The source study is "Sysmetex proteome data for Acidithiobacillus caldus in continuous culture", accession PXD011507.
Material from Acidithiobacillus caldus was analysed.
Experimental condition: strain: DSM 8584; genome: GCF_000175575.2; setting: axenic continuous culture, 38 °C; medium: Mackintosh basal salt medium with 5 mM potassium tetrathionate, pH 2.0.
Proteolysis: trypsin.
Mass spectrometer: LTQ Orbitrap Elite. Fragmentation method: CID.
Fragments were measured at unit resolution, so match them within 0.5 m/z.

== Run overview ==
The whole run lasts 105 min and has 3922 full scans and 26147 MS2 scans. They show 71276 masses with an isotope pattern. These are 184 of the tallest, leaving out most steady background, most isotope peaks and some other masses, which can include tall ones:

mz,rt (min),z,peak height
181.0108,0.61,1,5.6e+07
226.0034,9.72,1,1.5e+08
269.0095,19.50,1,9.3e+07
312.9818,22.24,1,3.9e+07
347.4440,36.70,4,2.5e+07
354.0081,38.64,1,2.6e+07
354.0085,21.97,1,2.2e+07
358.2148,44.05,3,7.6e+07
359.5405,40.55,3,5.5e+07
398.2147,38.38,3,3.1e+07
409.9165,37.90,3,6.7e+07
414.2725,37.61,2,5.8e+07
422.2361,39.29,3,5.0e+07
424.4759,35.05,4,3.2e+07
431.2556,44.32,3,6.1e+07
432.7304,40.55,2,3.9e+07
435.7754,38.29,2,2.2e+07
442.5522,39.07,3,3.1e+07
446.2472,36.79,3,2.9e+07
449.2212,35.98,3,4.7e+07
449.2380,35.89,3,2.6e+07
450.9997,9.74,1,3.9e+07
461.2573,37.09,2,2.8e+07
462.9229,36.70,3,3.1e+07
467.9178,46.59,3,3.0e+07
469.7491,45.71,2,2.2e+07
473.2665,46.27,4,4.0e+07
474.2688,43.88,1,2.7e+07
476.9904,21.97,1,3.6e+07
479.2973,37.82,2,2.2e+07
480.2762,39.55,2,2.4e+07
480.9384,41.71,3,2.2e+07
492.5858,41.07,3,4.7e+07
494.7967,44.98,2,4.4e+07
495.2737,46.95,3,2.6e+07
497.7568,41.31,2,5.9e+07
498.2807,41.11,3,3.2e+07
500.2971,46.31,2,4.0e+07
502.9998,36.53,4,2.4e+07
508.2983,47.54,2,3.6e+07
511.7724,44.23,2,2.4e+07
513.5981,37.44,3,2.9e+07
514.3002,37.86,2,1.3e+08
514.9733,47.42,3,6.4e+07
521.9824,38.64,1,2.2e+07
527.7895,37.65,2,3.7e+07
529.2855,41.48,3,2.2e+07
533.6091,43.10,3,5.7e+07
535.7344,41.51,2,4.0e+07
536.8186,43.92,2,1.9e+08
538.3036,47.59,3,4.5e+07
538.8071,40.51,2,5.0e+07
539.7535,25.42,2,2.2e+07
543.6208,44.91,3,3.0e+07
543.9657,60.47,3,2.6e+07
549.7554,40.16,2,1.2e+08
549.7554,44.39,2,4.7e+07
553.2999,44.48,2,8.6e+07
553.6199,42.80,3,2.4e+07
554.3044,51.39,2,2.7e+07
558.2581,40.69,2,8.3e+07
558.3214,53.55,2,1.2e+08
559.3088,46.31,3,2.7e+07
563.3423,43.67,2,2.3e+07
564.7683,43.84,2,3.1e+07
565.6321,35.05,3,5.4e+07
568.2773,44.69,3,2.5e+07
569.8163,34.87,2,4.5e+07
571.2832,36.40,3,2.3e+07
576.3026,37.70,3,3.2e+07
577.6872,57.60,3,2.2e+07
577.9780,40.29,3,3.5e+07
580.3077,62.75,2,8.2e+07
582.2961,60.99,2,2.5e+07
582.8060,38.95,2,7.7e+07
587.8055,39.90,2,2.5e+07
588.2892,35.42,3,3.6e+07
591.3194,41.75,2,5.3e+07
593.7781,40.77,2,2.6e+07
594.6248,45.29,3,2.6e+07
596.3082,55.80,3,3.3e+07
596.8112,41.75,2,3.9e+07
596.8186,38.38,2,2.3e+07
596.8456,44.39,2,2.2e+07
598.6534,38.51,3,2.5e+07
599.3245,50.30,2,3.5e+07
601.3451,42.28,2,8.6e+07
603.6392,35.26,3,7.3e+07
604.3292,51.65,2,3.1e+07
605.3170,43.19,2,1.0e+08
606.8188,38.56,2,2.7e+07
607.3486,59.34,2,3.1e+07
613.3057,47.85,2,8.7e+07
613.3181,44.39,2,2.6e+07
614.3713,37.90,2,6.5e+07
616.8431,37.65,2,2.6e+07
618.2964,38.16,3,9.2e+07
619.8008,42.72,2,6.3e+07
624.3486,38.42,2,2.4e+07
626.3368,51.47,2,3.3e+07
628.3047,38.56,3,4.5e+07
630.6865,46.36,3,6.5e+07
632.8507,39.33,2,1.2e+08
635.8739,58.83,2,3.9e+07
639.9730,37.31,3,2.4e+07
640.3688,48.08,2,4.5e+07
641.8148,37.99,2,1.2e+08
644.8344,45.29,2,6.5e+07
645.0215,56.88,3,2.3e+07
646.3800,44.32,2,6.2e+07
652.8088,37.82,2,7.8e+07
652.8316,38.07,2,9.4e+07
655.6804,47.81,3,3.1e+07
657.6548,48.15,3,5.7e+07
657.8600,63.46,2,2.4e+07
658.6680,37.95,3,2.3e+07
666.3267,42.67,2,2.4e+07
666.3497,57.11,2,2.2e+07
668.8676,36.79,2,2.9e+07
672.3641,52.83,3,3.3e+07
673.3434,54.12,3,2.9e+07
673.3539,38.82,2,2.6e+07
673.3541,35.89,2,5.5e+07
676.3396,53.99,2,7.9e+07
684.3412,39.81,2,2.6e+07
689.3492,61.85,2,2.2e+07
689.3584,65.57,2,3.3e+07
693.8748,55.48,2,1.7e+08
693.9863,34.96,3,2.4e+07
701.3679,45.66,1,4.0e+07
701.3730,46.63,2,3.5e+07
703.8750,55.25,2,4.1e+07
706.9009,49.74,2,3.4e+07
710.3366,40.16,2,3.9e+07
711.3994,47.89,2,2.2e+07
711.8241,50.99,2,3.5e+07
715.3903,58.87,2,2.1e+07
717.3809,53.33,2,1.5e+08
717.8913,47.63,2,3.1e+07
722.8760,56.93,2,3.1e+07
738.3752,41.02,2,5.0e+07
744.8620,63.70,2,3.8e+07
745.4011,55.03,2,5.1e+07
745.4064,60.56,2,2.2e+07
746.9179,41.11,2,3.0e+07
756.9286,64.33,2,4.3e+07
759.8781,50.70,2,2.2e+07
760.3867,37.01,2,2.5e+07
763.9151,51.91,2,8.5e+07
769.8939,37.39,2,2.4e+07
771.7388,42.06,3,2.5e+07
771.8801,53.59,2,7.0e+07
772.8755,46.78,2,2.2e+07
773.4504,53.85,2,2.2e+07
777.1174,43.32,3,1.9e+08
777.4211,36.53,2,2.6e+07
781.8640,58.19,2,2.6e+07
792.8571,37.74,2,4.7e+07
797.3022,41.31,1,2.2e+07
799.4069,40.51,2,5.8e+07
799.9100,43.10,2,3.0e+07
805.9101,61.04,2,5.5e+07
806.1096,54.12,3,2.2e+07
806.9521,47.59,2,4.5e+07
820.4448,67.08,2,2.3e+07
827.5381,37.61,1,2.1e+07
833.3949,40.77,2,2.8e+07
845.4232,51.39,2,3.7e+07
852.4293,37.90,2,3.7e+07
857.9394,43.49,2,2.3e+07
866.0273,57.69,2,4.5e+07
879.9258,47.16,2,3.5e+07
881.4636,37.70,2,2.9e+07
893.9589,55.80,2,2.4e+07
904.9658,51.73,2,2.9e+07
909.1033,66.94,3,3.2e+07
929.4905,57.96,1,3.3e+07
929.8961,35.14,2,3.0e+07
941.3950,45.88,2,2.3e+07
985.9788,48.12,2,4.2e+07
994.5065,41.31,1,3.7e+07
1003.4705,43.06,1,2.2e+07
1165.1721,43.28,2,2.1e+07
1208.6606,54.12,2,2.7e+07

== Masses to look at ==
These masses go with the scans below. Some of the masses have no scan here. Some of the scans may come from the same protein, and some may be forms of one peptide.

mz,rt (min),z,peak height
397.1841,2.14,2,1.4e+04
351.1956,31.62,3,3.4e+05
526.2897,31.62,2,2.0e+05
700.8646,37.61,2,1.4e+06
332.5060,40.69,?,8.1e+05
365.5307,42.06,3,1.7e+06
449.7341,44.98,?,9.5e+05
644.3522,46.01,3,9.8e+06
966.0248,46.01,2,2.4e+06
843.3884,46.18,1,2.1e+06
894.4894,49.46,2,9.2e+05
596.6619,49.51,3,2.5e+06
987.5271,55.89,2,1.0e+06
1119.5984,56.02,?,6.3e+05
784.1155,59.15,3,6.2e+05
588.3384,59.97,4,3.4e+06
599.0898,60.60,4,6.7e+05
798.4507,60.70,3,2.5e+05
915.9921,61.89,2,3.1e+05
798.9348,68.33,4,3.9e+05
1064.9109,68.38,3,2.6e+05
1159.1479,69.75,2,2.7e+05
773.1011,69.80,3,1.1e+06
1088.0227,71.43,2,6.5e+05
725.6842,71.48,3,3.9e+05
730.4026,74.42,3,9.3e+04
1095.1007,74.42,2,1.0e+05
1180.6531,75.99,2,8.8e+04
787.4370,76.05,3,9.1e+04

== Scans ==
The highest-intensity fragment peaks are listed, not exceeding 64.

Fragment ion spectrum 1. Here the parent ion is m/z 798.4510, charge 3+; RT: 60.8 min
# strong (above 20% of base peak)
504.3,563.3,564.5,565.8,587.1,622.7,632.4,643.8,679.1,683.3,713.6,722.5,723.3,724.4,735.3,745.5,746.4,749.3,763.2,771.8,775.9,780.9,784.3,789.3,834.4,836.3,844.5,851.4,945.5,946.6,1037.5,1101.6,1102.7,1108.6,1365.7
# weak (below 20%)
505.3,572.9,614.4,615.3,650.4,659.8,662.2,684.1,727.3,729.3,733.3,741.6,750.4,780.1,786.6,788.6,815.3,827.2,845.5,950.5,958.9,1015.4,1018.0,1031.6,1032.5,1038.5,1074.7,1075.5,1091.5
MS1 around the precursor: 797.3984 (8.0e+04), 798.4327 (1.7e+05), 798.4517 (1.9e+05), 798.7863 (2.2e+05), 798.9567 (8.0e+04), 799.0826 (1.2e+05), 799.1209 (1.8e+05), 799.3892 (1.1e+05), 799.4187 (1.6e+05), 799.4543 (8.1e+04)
Best match: unassigned

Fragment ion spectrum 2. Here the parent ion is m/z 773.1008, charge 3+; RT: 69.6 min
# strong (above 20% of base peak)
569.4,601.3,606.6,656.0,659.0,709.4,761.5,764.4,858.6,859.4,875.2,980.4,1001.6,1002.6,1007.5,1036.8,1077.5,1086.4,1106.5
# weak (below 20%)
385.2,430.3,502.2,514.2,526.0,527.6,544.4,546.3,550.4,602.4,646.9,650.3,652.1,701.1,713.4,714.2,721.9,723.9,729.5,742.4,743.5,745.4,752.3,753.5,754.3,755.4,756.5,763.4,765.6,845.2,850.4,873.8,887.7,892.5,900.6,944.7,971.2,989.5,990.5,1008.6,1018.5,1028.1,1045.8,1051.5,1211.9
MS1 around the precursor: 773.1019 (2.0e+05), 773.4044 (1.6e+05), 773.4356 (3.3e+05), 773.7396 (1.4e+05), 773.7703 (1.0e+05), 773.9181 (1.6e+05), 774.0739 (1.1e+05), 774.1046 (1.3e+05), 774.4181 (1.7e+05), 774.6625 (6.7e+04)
Best match: KLVDLPSFTPIVDQYGNAIVK
How sure: confident, 99%
From: Probable periplasmic serine endoprotease DegP-like (BAE27_11610, A0A1E7YVL6)
Interpreted peaks:
mz,ion
659.0,y12++
1086.4,b20++
601.3,y6
859.4,b15++
764.4,y7
1036.8,b19++
980.4,b18++
1001.6,b9
1007.5,y9
569.4,b5
656.0,b12++
875.2,y16++
606.6,b11++
709.4,y13++
1106.5,y10
1002.6,b9 13C
602.4,y6 13C
765.6,y7 13C
944.7,b17++
892.5,y8
544.4,y5
713.4,b13++
971.2,b18-H2O++
1008.6,y9 13C
900.6,b8
430.3,y4
753.5,b7
646.9,b12-H2O++
887.7,b16++

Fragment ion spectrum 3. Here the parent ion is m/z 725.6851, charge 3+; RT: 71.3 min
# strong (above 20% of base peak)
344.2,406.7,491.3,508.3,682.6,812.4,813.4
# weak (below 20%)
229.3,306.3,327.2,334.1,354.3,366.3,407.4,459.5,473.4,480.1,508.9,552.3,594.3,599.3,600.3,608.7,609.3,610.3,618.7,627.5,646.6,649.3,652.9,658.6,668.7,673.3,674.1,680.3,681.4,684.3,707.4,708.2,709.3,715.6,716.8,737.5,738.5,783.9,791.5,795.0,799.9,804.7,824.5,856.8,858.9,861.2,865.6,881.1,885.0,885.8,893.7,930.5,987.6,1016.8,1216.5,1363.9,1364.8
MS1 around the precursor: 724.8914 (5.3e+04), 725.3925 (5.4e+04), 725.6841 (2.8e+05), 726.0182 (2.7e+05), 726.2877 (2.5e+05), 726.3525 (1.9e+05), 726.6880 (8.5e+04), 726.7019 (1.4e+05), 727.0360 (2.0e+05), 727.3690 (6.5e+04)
Best match: NSPFYQFFQGFPGAQSPQK
How sure: confident, 99%
From: Probable periplasmic serine endoprotease DegP-like (BAE27_11610, A0A1E7YVL6)
Interpreted peaks:
mz,ion
812.4,y8
508.3,y10++
682.6,b11++
406.7,y8++
813.4,y8 13C
737.5,b6
1216.5,b10
609.3,b5
987.6,y17++
646.6,y12++
608.7,b10++
865.6,y15++
738.5,b6 13C
783.9,y14++
795.0,b14++
858.9,b15++
673.3,b11-H2O++
610.3,b5 13C
354.3,y3-H2O

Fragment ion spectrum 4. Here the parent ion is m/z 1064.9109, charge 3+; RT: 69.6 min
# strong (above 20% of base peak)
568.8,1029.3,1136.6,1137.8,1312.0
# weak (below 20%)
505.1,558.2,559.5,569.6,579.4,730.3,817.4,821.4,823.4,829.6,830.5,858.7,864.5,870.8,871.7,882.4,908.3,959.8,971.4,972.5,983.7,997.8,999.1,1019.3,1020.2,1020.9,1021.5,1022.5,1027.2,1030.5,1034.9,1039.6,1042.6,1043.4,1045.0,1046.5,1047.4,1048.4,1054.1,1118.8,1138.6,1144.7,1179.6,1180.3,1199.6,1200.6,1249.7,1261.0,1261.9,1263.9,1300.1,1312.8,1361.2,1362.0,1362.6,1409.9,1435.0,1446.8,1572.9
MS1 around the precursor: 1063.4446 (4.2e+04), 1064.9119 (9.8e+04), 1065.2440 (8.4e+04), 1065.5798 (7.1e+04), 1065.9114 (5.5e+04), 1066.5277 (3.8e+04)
Best match: SGDVIVTYNHIPIYSVGQLPPLVGDTRPGK
How sure: confident, 99%
From: Probable periplasmic serine endoprotease DegP-like (BAE27_11610, A0A1E7YVL6)
Interpreted peaks:
mz,ion
1136.6,y11
1137.8,y11 13C
1029.3,b19++
568.8,y11++
1312.0,y24++
558.2,y5
1021.5,y10-H2O
997.8,y19++
1039.6,y10
1199.6,b11
1022.5,y10-H2O 13C
1361.2,y25++
1249.7,y12
972.5,b18++
1200.6,b11 13C
1409.9,b13
730.3,y7
829.6,y8
1179.6,y22++
1572.9,b14
1054.1,y20++
1446.8,b27++
817.4,b8-H2O

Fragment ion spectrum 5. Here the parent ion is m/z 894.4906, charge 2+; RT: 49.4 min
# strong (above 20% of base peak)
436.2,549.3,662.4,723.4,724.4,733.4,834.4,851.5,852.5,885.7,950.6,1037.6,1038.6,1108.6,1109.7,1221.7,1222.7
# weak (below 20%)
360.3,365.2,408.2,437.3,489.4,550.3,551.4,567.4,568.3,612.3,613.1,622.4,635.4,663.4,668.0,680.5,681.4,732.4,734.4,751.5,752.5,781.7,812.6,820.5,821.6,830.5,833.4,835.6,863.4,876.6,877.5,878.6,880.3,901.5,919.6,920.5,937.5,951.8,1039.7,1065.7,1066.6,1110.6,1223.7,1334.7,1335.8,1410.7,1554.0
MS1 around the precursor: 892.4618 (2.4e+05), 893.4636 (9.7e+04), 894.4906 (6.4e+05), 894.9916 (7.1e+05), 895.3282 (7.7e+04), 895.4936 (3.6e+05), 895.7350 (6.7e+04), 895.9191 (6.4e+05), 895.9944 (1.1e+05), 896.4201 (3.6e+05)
Best match: EPVGALIASVQPHEAAAK
How sure: confident, 99%
From: Probable periplasmic serine endoprotease DegP-like (BAE27_11610, A0A1E7YVL6)
Interpreted peaks:
mz,ion
885.7,precursor-H2O++
1108.6,y11
723.4,y7
1037.6,y10
851.5,y8
1109.7,y11 13C
549.3,b6-H2O
1221.7,y12
436.2,b5-H2O
662.4,b7-H2O
1038.6,y10 13C
834.4,y8-NH3
733.4,b8-H2O
724.4,y7 13C
852.5,y8 13C
950.6,y9
1222.7,y12 13C
751.5,b8
680.5,b7
365.2,b4-H2O
732.4,y15++
1065.7,b11
663.4,b7-H2O 13C
919.6,b10-H2O
734.4,b8-H2O 13C
550.3,b6-H2O 13C
1334.7,y13
835.6,y8-NH3 13C
567.4,b6
820.5,b9-H2O
1335.8,y13 13C
752.5,b8 13C
781.7,y16++
833.4,y8-H2O
437.3,b5-H2O 13C
937.5,b10
489.4,y5
360.3,y4
1066.6,b11 13C
681.4,b7 13C
668.0,y13++
1554.0,b16-NH3
1410.7,b14-H2O

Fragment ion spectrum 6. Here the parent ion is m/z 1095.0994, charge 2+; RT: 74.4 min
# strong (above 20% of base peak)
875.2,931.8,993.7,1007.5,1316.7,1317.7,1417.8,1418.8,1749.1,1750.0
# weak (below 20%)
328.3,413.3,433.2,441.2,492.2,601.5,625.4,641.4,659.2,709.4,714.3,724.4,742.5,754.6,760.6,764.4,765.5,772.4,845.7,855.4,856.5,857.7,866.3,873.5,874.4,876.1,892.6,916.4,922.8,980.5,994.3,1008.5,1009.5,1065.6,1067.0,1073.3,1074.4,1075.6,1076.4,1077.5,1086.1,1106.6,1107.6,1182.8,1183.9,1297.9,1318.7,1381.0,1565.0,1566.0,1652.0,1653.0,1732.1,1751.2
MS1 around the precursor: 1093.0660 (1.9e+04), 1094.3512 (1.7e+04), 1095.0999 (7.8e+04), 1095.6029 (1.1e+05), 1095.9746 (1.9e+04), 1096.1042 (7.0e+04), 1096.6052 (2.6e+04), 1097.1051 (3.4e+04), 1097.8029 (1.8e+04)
Compared with scan 2, this peptide measures about 128.10 Da lighter. Shared peaks include scan 2's y7, y8, y9, y10, y13++ and y16++. Shifted by that mass: scan 2's b5 to 441.2 (b4 here), b7 to 625.4 (b6 here), b8 to 772.4 (b7 here), b9 to 873.5 (b8 here).
Best match: LVDLPSFTPIVDQYGNAIVK
How sure: confident, 99%
From: Probable periplasmic serine endoprotease DegP-like (BAE27_11610, A0A1E7YVL6)
Interpreted peaks:
mz,ion
875.2,y16++
1316.7,y12
1317.7,y12 13C
1417.8,y13
1749.1,y16
1750.0,y16 13C
931.8,y17++
1418.8,y13 13C
1007.5,y9
873.5,b8
866.3,y16-H2O++
855.4,b8-H2O
1106.6,y10
1008.5,y9 13C
892.6,y8
772.4,b7
764.4,y7
1565.0,y14
874.4,b8 13C
1107.6,y10 13C
1086.1,precursor-H2O++
1566.0,y14 13C
1182.8,b11
328.3,b3
754.6,b7-H2O
441.2,b4
1652.0,y15
1065.6,b10-H2O
1653.0,y15 13C
1183.9,b11 13C
709.4,y13++
625.4,b6
765.5,y7 13C

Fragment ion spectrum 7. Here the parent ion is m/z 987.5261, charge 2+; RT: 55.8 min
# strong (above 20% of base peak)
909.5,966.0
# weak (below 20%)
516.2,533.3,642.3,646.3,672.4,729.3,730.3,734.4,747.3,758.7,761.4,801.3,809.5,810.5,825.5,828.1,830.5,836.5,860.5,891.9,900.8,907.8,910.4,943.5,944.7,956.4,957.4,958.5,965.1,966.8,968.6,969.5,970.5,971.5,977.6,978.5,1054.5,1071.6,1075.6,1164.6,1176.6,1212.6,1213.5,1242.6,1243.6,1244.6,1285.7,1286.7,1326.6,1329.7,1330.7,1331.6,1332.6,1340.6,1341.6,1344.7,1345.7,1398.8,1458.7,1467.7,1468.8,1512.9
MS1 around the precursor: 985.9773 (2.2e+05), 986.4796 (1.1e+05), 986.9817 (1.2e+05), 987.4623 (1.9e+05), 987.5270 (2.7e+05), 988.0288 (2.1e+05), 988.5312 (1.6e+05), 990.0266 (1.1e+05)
Best match: [Carbamyl]-IPAHNLPTVQLGNSNDLK
How sure: tentative, 40%
From: Probable periplasmic serine endoprotease DegP-like (BAE27_11610, A0A1E7YVL6), if the peptide is right
Interpreted peaks:
mz,ion
909.5,y17++
1285.7,y12
900.8,y17-H2O++ or y17-NH3++
969.5,b9-NH3
825.5,y15++
1512.9,y14
747.3,y7
729.3,y7-H2O
1467.7,b14-H2O
860.5,y8
968.6,b9-H2O
1286.7,y12 13C

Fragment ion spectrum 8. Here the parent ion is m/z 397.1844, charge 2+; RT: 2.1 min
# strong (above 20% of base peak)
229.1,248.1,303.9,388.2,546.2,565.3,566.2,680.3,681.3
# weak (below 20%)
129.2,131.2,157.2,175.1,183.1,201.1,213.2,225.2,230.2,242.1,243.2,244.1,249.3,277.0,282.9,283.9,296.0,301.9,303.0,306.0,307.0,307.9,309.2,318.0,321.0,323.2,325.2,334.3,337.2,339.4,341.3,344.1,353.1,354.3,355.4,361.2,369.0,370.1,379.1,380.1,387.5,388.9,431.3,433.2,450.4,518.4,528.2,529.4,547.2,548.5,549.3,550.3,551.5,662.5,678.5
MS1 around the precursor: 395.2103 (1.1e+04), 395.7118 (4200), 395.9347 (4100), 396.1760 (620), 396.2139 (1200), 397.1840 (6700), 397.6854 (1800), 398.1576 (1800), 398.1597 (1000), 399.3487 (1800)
Best match: IDDSDTK
How sure: confident, 99%
From: Probable periplasmic serine endoprotease DegP-like (BAE27_11610, A0A1E7YVL6)
Interpreted peaks:
mz,ion
565.3,y5
680.3,y6
546.2,b5
248.1,y2
229.1,b2
388.2,precursor-H2O++
566.2,y5 13C
681.3,y6 13C
201.1,a2
528.2,b5-H2O
344.1,b3
433.2,y4-NH3
129.2,y1-H2O
529.4,b5-H2O 13C

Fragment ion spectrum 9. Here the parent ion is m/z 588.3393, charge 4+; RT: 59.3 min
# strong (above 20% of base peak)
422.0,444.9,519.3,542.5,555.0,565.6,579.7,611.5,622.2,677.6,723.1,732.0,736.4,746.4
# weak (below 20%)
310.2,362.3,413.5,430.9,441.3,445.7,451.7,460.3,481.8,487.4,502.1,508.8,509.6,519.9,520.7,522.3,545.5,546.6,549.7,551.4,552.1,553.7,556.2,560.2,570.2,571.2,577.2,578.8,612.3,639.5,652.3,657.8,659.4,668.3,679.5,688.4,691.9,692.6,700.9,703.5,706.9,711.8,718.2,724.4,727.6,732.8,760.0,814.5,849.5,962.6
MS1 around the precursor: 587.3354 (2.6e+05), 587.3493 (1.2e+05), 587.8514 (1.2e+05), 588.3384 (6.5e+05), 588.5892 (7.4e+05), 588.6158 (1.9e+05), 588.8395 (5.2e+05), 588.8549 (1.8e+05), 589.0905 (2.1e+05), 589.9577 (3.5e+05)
Best match: ALHLKEPVGALIASVQPHEAAAK
How sure: confident, 99%
From: Probable periplasmic serine endoprotease DegP-like (BAE27_11610, A0A1E7YVL6)
Interpreted peaks:
mz,ion
555.0,y11++
565.6,b11++
611.5,y12++
622.2,b12++
732.0,y15++
444.9,b8++
508.8,b10++
703.5,y14++
700.9,b14++
362.3,y7++
814.5,b16++

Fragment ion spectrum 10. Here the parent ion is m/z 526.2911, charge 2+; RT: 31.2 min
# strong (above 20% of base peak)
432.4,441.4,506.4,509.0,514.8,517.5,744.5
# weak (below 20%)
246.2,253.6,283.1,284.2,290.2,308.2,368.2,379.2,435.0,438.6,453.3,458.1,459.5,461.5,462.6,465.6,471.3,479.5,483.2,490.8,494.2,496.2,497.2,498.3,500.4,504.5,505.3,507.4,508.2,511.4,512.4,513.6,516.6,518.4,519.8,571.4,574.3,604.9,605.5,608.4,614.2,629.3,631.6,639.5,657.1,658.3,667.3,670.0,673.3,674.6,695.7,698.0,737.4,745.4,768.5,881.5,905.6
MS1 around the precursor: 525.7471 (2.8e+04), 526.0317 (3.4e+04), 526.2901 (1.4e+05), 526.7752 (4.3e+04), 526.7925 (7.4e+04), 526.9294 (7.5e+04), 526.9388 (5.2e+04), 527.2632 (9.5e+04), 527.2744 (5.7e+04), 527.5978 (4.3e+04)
Best match: AVHAFLEHK
How sure: fairly confident, 95%
From: Probable periplasmic serine endoprotease DegP-like (BAE27_11610, A0A1E7YVL6)
Interpreted peaks:
mz,ion
517.5,precursor-H2O++
441.4,y7++
432.4,y7-H2O++
744.5,y6
508.2,b5-H2O
308.2,b3
768.5,b7
673.3,y5
379.2,b4
284.2,y2
745.4,y6 13C
290.2,b3-H2O
905.6,b8
881.5,y7
490.8,y8++

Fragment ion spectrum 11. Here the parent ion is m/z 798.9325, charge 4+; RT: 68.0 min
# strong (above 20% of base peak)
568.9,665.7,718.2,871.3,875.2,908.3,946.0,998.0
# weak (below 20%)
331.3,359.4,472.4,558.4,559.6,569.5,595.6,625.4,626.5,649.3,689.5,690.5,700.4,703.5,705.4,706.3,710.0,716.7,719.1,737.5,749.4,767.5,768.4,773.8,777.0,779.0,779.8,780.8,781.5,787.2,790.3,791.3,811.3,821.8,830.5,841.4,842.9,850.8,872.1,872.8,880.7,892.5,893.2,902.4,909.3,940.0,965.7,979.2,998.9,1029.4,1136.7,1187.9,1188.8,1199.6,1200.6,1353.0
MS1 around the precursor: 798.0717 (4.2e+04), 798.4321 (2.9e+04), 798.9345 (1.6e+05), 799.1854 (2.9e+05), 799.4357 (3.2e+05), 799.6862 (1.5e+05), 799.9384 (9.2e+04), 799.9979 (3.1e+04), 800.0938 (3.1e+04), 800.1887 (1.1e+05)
Same neutral mass as scan 4, in a different charge state, but 2 min earlier. The peaks in common include scan 4's b11, y5, y11, y11++ and y19++.
Best match: SGDVIVTYNHIPIYSVGQLPPLVGDTRPGK
How sure: confident, 99%
From: Probable periplasmic serine endoprotease DegP-like (BAE27_11610, A0A1E7YVL6)
Interpreted peaks:
mz,ion
718.2,y14++
946.0,y26+++
908.3,b17++ or y25+++
875.2,y24+++
871.3,b16-H2O++
568.9,y11++
665.7,y19+++
998.0,y19++
841.4,y23+++
787.2,b14++ or y22+++
767.5,y15++
821.8,b15-H2O++ or b15-NH3++
892.5,y17++
1199.6,b11
705.4,b13++
689.5,y13++
472.4,b5
625.4,y12++
1136.7,y11
830.5,b15++
359.4,b4
558.4,y5
1200.6,b11 13C

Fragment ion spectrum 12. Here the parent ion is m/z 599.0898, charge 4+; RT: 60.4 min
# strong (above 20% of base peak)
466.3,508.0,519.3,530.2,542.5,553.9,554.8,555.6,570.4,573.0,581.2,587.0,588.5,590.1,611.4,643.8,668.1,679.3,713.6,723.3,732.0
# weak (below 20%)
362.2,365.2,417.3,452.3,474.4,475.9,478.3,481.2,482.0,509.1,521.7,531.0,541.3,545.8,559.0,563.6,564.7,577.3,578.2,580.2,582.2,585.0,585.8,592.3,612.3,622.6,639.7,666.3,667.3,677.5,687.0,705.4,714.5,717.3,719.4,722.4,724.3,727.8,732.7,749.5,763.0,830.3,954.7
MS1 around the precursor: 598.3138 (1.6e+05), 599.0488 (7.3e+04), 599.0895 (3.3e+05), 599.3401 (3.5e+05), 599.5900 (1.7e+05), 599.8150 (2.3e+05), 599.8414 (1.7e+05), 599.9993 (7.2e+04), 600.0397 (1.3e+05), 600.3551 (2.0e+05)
Against scan 9, the neutral mass is about 43.00 Da heavier. The peaks in common include that scan's y11++, y12++ and y15++. Shifted by that mass, divided by the ion's charge: that scan's b8++ to 466.3, b10++ to 530.2, b11++ to 587.0, b12++ to 643.8, b14++ to 722.4.
Best match: [Carbamyl]-ALHLKEPVGALIASVQPHEAAAK
How sure: leaning, 75%
From: Probable periplasmic serine endoprotease DegP-like (BAE27_11610, A0A1E7YVL6), if the peptide is right
Interpreted peaks:
mz,ion
587.0,b11++
723.3,y7
554.8,y11++
732.0,y15++
668.1,y13++
530.2,b10++
590.1,b17+++
466.3,b8++
643.8,b12++
713.6,b14-H2O++
611.4,y12++
722.4,b14++
724.3,y7 13C
365.2,b3
478.3,b4
830.3,y17++

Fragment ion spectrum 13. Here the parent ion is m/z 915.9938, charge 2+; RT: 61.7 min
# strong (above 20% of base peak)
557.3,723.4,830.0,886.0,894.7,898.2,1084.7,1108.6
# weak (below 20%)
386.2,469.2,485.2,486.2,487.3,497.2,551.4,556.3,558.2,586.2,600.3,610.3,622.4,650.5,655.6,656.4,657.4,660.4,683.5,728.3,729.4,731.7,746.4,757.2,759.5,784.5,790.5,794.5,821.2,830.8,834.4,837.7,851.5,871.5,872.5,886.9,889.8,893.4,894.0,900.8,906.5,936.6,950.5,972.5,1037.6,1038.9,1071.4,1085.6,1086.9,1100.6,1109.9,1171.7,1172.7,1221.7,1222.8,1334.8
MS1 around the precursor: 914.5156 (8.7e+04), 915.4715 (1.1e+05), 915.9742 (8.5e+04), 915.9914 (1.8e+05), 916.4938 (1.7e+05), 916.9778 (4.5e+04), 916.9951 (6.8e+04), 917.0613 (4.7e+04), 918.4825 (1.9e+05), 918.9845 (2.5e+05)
Relative to scan 5, the neutral mass is about 43.01 Da heavier. Recurring here: that scan's y8, y9, y10, y11, y12 and y13. Shifted by that mass: scan 5's b6 to 610.3, b8 to 794.5.
Best match: [Carbamyl]-EPVGALIASVQPHEAAAK
How sure: fairly confident, 90%
From: Probable periplasmic serine endoprotease DegP-like (BAE27_11610, A0A1E7YVL6)
Interpreted peaks:
mz,ion
830.0,y17++
1108.6,y11
723.4,y7 or b7
851.5,y8
1037.6,y10
1221.7,y12
497.2,b5
834.4,y8-NH3
610.3,b6
950.5,y9
794.5,b8
1334.8,y13
1222.8,y12 13C
469.2,a5

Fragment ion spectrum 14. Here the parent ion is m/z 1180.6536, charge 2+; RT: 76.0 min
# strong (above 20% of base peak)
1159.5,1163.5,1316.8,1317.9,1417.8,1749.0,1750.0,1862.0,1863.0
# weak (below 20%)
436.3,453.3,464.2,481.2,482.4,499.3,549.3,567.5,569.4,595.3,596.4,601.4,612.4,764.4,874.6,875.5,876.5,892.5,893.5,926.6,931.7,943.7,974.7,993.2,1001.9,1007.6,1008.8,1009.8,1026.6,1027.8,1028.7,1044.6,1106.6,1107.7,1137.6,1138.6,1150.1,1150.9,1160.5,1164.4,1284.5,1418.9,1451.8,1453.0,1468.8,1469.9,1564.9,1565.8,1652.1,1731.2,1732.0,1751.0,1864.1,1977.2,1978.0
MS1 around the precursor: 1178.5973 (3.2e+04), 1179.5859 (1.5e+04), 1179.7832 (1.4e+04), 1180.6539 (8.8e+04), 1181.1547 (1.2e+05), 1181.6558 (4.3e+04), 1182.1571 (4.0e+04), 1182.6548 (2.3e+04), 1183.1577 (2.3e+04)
Relative to scan 2, the neutral mass is about 43.01 Da heavier. Shared peaks include scan 2's y6, y7, y8, y9 and y10. Moved by the same mass, divided by the ion's charge: that scan's b5 to 612.4, b8 to 943.7, b9 to 1044.6, b18++ to 1001.9.
Best match: [Carbamyl]-KLVDLPSFTPIVDQYGNAIVK
How sure: fairly confident, 90%
From: Probable periplasmic serine endoprotease DegP-like (BAE27_11610, A0A1E7YVL6)
Interpreted peaks:
mz,ion
1749.0,y16
1750.0,y16 13C
1316.8,y12
1317.9,y12 13C
1417.8,y13
1863.0,y17 13C
1862.0,y17
1418.9,y13 13C
892.5,y8
1001.9,b18++
1007.6,y9
931.7,y17++
612.4,b5
1106.6,y10
595.3,b5-NH3
1468.8,b13
1978.0,y18 13C
1451.8,b13-NH3
1977.2,y18
1564.9,y14
499.3,b4
482.4,b4-NH3
893.5,y8 13C
1044.6,b9
874.6,y8-H2O
926.6,b8-NH3
1453.0,b13-NH3 13C
1107.7,y10 13C
1469.9,b13 13C
764.4,y7
601.4,y6
596.4,b5-NH3 13C
1026.6,b9-H2O
481.2,b4-H2O
943.7,b8
1565.8,y14 13C

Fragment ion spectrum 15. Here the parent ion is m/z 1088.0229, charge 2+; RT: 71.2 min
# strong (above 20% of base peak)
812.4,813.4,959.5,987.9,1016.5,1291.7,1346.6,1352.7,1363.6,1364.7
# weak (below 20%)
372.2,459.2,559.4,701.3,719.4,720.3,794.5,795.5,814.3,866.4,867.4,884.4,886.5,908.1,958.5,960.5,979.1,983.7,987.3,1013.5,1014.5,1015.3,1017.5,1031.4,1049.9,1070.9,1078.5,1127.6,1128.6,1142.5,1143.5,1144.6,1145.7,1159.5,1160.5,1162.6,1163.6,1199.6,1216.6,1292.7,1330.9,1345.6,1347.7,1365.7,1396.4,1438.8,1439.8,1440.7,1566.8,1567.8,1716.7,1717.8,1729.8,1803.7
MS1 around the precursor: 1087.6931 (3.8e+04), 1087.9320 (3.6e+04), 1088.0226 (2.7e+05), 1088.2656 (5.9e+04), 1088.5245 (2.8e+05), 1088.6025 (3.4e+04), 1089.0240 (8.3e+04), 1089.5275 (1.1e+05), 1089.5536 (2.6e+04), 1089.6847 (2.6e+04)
Same neutral mass as scan 3, in a different charge state and at about the same time. The peaks in common include that scan's b10, y8 and y17++.
Best match: NSPFYQFFQGFPGAQSPQK
How sure: confident, 99%
From: Probable periplasmic serine endoprotease DegP-like (BAE27_11610, A0A1E7YVL6)
Interpreted peaks:
mz,ion
812.4,y8
987.9,y17++
1016.5,y10
813.4,y8 13C
1363.6,b11
1346.6,b11-NH3
1291.7,y12
1364.7,b11 13C
959.5,y9
1144.6,y11
1017.5,y10 13C
1438.8,y13
1031.4,b8
1159.5,b9
1292.7,y12 13C
1439.8,y13 13C
1566.8,y14
1142.5,b9-NH3
1347.7,b11-NH3 13C
1345.6,b11-H2O
459.2,y4
1567.8,y14 13C
1145.7,y11 13C
1014.5,b8-NH3
1127.6,y11-NH3
1143.5,b9-NH3 13C
866.4,b7-H2O
1716.7,b15
1160.5,b9 13C
884.4,b7
372.2,y3
1717.8,b15 13C
960.5,y9 13C
1199.6,b10-NH3
1128.6,y11-NH3 13C
1015.3,b8-NH3 13C
794.5,y8-H2O
1216.6,b10
1803.7,b16
719.4,b6-H2O
1013.5,b8-H2O
1729.8,y15

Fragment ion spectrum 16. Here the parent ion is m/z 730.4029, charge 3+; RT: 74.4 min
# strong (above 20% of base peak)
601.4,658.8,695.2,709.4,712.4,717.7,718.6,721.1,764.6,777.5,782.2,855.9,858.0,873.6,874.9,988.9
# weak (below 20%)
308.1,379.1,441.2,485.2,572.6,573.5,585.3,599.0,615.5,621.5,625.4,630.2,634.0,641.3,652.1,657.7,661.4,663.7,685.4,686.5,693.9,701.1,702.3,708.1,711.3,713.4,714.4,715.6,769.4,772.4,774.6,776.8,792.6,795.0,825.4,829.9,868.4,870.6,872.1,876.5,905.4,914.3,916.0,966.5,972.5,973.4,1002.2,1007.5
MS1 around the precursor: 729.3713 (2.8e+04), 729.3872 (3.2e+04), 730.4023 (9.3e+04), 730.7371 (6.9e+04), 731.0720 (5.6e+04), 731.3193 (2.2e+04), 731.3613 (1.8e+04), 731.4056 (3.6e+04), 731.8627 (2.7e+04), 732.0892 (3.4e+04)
Same neutral mass as scan 6, in a different charge state and at about the same time. Recurring here: scan 6's b4, b6, b7, b8, y7, y9, y13++ and y16++.
Best match: LVDLPSFTPIVDQYGNAIVK
How sure: fairly confident, 90%
From: Probable periplasmic serine endoprotease DegP-like (BAE27_11610, A0A1E7YVL6)
Interpreted peaks:
mz,ion
874.9,y16++
709.4,y13++
601.4,y6
764.6,y7
873.6,b8
795.0,b14++
972.5,b18++
772.4,b7
916.0,b17++
1007.5,y9
441.2,b4
625.4,b6

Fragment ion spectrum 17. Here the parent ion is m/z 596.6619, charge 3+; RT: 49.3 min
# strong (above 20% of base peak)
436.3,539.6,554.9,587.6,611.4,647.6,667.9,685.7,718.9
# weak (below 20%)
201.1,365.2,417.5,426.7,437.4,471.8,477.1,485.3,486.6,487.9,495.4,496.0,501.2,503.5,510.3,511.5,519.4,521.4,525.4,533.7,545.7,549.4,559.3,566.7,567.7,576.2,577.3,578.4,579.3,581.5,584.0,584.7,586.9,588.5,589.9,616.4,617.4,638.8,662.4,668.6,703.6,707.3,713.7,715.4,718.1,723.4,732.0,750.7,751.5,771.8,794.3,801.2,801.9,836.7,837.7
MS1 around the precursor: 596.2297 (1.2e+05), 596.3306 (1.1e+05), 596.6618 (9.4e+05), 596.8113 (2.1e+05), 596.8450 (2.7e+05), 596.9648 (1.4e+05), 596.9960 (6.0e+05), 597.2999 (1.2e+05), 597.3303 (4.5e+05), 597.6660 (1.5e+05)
The same neutral mass as scan 5, in a different charge state and at about the same time. Shared peaks include that scan's b8, y7, y13++ and y15++.
Best match: EPVGALIASVQPHEAAAK
How sure: confident, 99%
From: Probable periplasmic serine endoprotease DegP-like (BAE27_11610, A0A1E7YVL6)
Interpreted peaks:
mz,ion
667.9,y13++
554.9,y11++
611.4,y12++
436.3,b5-H2O
662.4,b7-H2O
732.0,y15++
549.4,b6-H2O
519.4,y10++
521.4,y16+++
365.2,b4-H2O
723.4,y7
201.1,y2-NH3
437.4,b5-H2O 13C
751.5,b8
703.6,y14++

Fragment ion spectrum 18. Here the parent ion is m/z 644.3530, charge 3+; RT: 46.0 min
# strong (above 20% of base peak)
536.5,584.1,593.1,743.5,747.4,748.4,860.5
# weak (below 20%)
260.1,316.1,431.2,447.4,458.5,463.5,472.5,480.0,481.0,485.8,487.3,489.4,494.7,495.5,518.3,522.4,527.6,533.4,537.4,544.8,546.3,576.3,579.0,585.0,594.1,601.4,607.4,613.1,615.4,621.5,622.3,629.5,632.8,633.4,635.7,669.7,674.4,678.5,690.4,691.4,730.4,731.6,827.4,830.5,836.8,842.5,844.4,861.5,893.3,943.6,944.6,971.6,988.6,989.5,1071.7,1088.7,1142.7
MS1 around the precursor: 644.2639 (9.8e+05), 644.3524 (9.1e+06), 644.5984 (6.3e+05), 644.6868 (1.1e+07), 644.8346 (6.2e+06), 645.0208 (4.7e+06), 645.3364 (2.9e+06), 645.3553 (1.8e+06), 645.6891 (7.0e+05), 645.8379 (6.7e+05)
Best match: IPAHNLPTVQLGNSNDLK
How sure: confident, 99%
From: Probable periplasmic serine endoprotease DegP-like (BAE27_11610, A0A1E7YVL6)
Interpreted peaks:
mz,ion
536.5,b10++
593.1,b11++
747.4,y7
743.5,b7
860.5,y8
748.4,y7 13C
584.1,b11-H2O++
621.5,b12++
527.6,b10-H2O++
690.4,y6
472.5,b9++
988.6,y9
861.5,y8 13C
893.3,b17++
463.5,b9-H2O++
842.5,y8-H2O
836.8,b16++
943.6,b9
494.7,y9++
576.3,y5
730.4,y7-NH3
629.5,b6-NH3
989.5,y9 13C
533.4,b5
260.1,y2
944.6,b9 13C
844.4,b8
678.5,b13++
731.6,y7-NH3 13C
691.4,y6 13C
1071.7,b10
489.4,y4

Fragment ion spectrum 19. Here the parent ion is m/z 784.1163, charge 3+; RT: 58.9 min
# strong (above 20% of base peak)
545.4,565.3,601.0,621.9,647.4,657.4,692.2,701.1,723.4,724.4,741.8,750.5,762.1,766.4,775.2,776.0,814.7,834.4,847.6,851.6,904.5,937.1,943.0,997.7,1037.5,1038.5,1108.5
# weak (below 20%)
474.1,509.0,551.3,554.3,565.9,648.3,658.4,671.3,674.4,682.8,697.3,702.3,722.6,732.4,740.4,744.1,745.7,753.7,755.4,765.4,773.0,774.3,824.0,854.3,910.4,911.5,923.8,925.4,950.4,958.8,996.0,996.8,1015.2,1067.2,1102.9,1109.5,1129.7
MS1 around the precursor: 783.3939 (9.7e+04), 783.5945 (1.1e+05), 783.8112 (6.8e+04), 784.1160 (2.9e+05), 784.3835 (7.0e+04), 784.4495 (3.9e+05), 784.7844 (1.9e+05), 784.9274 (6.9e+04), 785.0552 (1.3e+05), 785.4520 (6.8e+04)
The same neutral mass as scan 9, in a different charge state and at about the same time. Shared peaks include that scan's b10++, b11++, b12++, b14++ and b16++.
Best match: ALHLKEPVGALIASVQPHEAAAK
How sure: confident, 99%
From: Probable periplasmic serine endoprotease DegP-like (BAE27_11610, A0A1E7YVL6)
Interpreted peaks:
mz,ion
723.4,y7
565.3,b11++
657.4,b13++
621.9,b12++
814.7,b16++
1037.5,y10
1108.5,y11
701.1,b14++
724.4,y7 13C
545.4,b5-H2O
834.4,y8-NH3
750.5,b15++
1038.5,y10 13C
674.4,b6-H2O
1067.2,b21++
996.0,b19++
958.8,y19++
509.0,b10++
950.4,y9
1015.2,y20++
1129.7,b11
1109.5,y11 13C

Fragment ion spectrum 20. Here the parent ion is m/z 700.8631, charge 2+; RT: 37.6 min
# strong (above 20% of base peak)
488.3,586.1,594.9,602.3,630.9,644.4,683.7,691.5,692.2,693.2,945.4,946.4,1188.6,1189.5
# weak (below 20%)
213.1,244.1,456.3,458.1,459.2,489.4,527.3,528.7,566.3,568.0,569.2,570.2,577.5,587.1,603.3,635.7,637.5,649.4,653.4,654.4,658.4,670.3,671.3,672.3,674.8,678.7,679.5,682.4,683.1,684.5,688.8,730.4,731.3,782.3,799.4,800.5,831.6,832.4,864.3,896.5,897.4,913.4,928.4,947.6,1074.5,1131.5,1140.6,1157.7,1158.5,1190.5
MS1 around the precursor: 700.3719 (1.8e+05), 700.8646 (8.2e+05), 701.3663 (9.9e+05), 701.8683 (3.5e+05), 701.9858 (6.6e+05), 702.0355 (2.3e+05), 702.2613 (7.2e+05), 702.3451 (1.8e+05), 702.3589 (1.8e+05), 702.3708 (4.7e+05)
Best match: IVGGQ[Deamidated]NTQNPFPK
How sure: fairly confident, 85%
Alternatives: IVGGQN[Deamidated]TQNPFPK (doubtful, 5%)
From: Probable periplasmic serine endoprotease DegP-like (BAE27_11610, A0A1E7YVL6)
Interpreted peaks, assuming the first:
mz,ion
692.2,precursor-H2O++
594.9,y11++
1188.6,y11
644.4,y12++
1189.5,y11 13C
488.3,y4
602.3,y5
945.4,y8
244.1,y2
913.4,b9
799.4,b8
1131.5,y10
671.3,b7
730.4,y6
570.2,b6
456.3,b5
603.3,y5 13C
489.4,y4 13C
928.4,y8-NH3
1074.5,y9
782.3,b8-NH3
654.4,b7-NH3
528.7,y9-H2O++
1140.6,b11-NH3
653.4,b7-H2O
566.3,y10++
213.1,b2
896.5,b9-NH3

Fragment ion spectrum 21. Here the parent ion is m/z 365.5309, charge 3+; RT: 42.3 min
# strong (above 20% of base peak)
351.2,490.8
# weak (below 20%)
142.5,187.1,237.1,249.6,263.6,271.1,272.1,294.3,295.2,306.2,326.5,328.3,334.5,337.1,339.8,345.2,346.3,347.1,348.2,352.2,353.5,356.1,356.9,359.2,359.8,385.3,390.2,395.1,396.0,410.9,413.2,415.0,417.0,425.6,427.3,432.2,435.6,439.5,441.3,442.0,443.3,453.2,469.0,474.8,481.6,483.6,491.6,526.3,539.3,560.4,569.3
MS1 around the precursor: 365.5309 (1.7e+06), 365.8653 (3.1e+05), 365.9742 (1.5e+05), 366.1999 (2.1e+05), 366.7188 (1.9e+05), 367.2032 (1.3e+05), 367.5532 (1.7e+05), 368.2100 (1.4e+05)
Compared with scan 10, this peptide measures about 43.00 Da heavier. Recurring here: scan 10's y7++ and y8++. Moved by the same mass: that scan's b3 to 351.2.
Best match: [Carbamyl]-AVHAFLEHK
How sure: fairly confident, 85%
From: Probable periplasmic serine endoprotease DegP-like (BAE27_11610, A0A1E7YVL6)
Interpreted peaks:
mz,ion
351.2,b3
490.8,y8++
441.3,y7++
413.2,y3
526.3,y4
337.1,y5++
263.6,y4++
569.3,b5
474.8,b8++
352.2,b3 13C

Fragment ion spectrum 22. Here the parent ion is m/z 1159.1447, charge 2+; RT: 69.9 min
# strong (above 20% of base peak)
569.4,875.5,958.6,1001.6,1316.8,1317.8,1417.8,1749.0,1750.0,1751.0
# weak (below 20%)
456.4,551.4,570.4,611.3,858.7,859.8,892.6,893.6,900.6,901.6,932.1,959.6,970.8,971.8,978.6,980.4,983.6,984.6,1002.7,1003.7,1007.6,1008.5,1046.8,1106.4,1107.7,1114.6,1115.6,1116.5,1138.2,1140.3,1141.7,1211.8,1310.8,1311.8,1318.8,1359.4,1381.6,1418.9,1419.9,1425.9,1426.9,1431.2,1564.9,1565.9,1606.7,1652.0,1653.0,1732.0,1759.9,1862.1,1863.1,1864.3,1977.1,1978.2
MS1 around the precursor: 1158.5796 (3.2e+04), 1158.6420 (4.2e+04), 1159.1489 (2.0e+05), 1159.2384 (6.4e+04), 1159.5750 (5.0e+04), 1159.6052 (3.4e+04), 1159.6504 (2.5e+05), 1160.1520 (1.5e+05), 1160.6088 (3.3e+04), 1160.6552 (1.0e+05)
Same neutral mass as scan 2, at another charge and at about the same time. Recurring here: scan 2's b5, b8, b9, y8 and y9.
Best match: KLVDLPSFTPIVDQYGNAIVK
How sure: confident, 99%
From: Probable periplasmic serine endoprotease DegP-like (BAE27_11610, A0A1E7YVL6)
Interpreted peaks:
mz,ion
1749.0,y16
1750.0,y16 13C
1316.8,y12
1317.8,y12 13C
1001.6,b9
569.4,b5
1417.8,y13
875.5,y8-NH3
1862.1,y17
1418.9,y13 13C
892.6,y8
900.6,b8
1425.9,b13
980.4,b18++ or y18-H2O++
1002.7,b9 13C
1863.1,y17 13C
1426.9,b13 13C
456.4,b4
1007.6,y9
1310.8,b12
1978.2,y18 13C
901.6,b8 13C
570.4,b5 13C
1311.8,b12 13C
1977.1,y18
1564.9,y14
893.6,y8 13C
1211.8,b11
1732.0,y16-NH3
1652.0,y15
983.6,b9-H2O
551.4,b5-H2O
1565.9,y14 13C
1653.0,y15 13C
1008.5,y9 13C

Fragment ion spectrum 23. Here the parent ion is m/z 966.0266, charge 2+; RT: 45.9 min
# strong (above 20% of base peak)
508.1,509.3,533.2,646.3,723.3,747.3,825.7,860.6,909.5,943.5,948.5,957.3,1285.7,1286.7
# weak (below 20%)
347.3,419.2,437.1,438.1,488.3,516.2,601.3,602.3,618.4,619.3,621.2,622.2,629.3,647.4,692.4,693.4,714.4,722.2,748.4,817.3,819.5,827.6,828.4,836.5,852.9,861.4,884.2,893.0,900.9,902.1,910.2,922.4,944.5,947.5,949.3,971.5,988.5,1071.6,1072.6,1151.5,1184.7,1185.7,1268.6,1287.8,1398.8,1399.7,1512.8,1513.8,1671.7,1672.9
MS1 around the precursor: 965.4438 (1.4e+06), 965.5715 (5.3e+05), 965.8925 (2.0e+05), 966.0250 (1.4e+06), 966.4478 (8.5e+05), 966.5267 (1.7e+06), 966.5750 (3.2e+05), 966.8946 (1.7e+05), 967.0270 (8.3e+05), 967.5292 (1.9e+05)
The same neutral mass as scan 18, in a different charge state and at about the same time. Recurring here: scan 18's b5, b9, b10, b16++, b17++, y7, y8 and y9.
Best match: IPAHNLPTVQLGNSNDLK
How sure: confident, 99%
From: Probable periplasmic serine endoprotease DegP-like (BAE27_11610, A0A1E7YVL6)
Interpreted peaks:
mz,ion
1285.7,y12
1286.7,y12 13C
825.7,y15++
646.3,b6
957.3,precursor-H2O++
909.5,y17++
860.6,y8
533.2,b5
747.3,y7
943.5,b9
1398.8,y13
836.5,b16++
861.4,y8 13C
1399.7,y13 13C
647.4,b6 13C
1071.6,b10
1513.8,y14 13C
1184.7,b11
1512.8,y14
1268.6,y12-NH3
516.2,b5-NH3
988.5,y9
944.5,b9 13C
629.3,b6-NH3
893.0,b17++
1185.7,b11 13C
618.4,a6
1671.7,b16
971.5,y9-NH3
748.4,y7 13C
419.2,b4
1072.6,b10 13C

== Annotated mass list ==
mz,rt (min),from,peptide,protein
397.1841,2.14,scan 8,IDDSDTK,Probable periplasmic serine endoprotease DegP-like (A0A1E7YVL6)
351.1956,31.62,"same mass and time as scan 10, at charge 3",AVHAFLEHK,Probable periplasmic serine endoprotease DegP-like (A0A1E7YVL6)
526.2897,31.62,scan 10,AVHAFLEHK,Probable periplasmic serine endoprotease DegP-like (A0A1E7YVL6)
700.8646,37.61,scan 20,IVGGQ[Deamidated]NTQNPFPK (site uncertain),Probable periplasmic serine endoprotease DegP-like (A0A1E7YVL6)
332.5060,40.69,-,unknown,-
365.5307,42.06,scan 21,[Carbamyl]-AVHAFLEHK,Probable periplasmic serine endoprotease DegP-like (A0A1E7YVL6)
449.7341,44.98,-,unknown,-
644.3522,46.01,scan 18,IPAHNLPTVQLGNSNDLK,Probable periplasmic serine endoprotease DegP-like (A0A1E7YVL6)
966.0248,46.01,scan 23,IPAHNLPTVQLGNSNDLK,Probable periplasmic serine endoprotease DegP-like (A0A1E7YVL6)
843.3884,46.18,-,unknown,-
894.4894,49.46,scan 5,EPVGALIASVQPHEAAAK,Probable periplasmic serine endoprotease DegP-like (A0A1E7YVL6)
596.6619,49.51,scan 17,EPVGALIASVQPHEAAAK,Probable periplasmic serine endoprotease DegP-like (A0A1E7YVL6)
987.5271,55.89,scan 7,[Carbamyl]-IPAHNLPTVQLGNSNDLK (only a guess),"Probable periplasmic serine endoprotease DegP-like (A0A1E7YVL6), if the peptide is right"
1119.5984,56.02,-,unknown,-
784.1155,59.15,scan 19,ALHLKEPVGALIASVQPHEAAAK,Probable periplasmic serine endoprotease DegP-like (A0A1E7YVL6)
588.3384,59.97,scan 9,ALHLKEPVGALIASVQPHEAAAK,Probable periplasmic serine endoprotease DegP-like (A0A1E7YVL6)
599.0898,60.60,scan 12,[Carbamyl]-ALHLKEPVGALIASVQPHEAAAK (uncertain),"Probable periplasmic serine endoprotease DegP-like (A0A1E7YVL6), if the peptide is right"
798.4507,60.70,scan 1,unknown,-
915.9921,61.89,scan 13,[Carbamyl]-EPVGALIASVQPHEAAAK,Probable periplasmic serine endoprotease DegP-like (A0A1E7YVL6)
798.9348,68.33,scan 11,SGDVIVTYNHIPIYSVGQLPPLVGDTRPGK,Probable periplasmic serine endoprotease DegP-like (A0A1E7YVL6)
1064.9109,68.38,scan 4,SGDVIVTYNHIPIYSVGQLPPLVGDTRPGK,Probable periplasmic serine endoprotease DegP-like (A0A1E7YVL6)
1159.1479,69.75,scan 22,KLVDLPSFTPIVDQYGNAIVK,Probable periplasmic serine endoprotease DegP-like (A0A1E7YVL6)
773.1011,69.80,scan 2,KLVDLPSFTPIVDQYGNAIVK,Probable periplasmic serine endoprotease DegP-like (A0A1E7YVL6)
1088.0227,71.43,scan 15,NSPFYQFFQGFPGAQSPQK,Probable periplasmic serine endoprotease DegP-like (A0A1E7YVL6)
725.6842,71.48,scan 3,NSPFYQFFQGFPGAQSPQK,Probable periplasmic serine endoprotease DegP-like (A0A1E7YVL6)
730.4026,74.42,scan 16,LVDLPSFTPIVDQYGNAIVK,Probable periplasmic serine endoprotease DegP-like (A0A1E7YVL6)
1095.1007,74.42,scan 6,LVDLPSFTPIVDQYGNAIVK,Probable periplasmic serine endoprotease DegP-like (A0A1E7YVL6)
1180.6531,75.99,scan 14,[Carbamyl]-KLVDLPSFTPIVDQYGNAIVK,Probable periplasmic serine endoprotease DegP-like (A0A1E7YVL6)
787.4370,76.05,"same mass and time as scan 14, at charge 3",[Carbamyl]-KLVDLPSFTPIVDQYGNAIVK,Probable periplasmic serine endoprotease DegP-like (A0A1E7YVL6)

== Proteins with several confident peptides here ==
- Scans 2, 3, 4, 5, 6, 8, 9, 10, 11, 13, 14, 15, 16, 17, 18, 19, 20, 21, 22 and 23: 10 peptides of Probable periplasmic serine endoprotease DegP-like (BAE27_11610, A0A1E7YVL6). These scans cover residues 56-115, 174-191, 282-290, 311-333 and 338-367 of its 496 residues. Scans 7 and 12 may belong here too.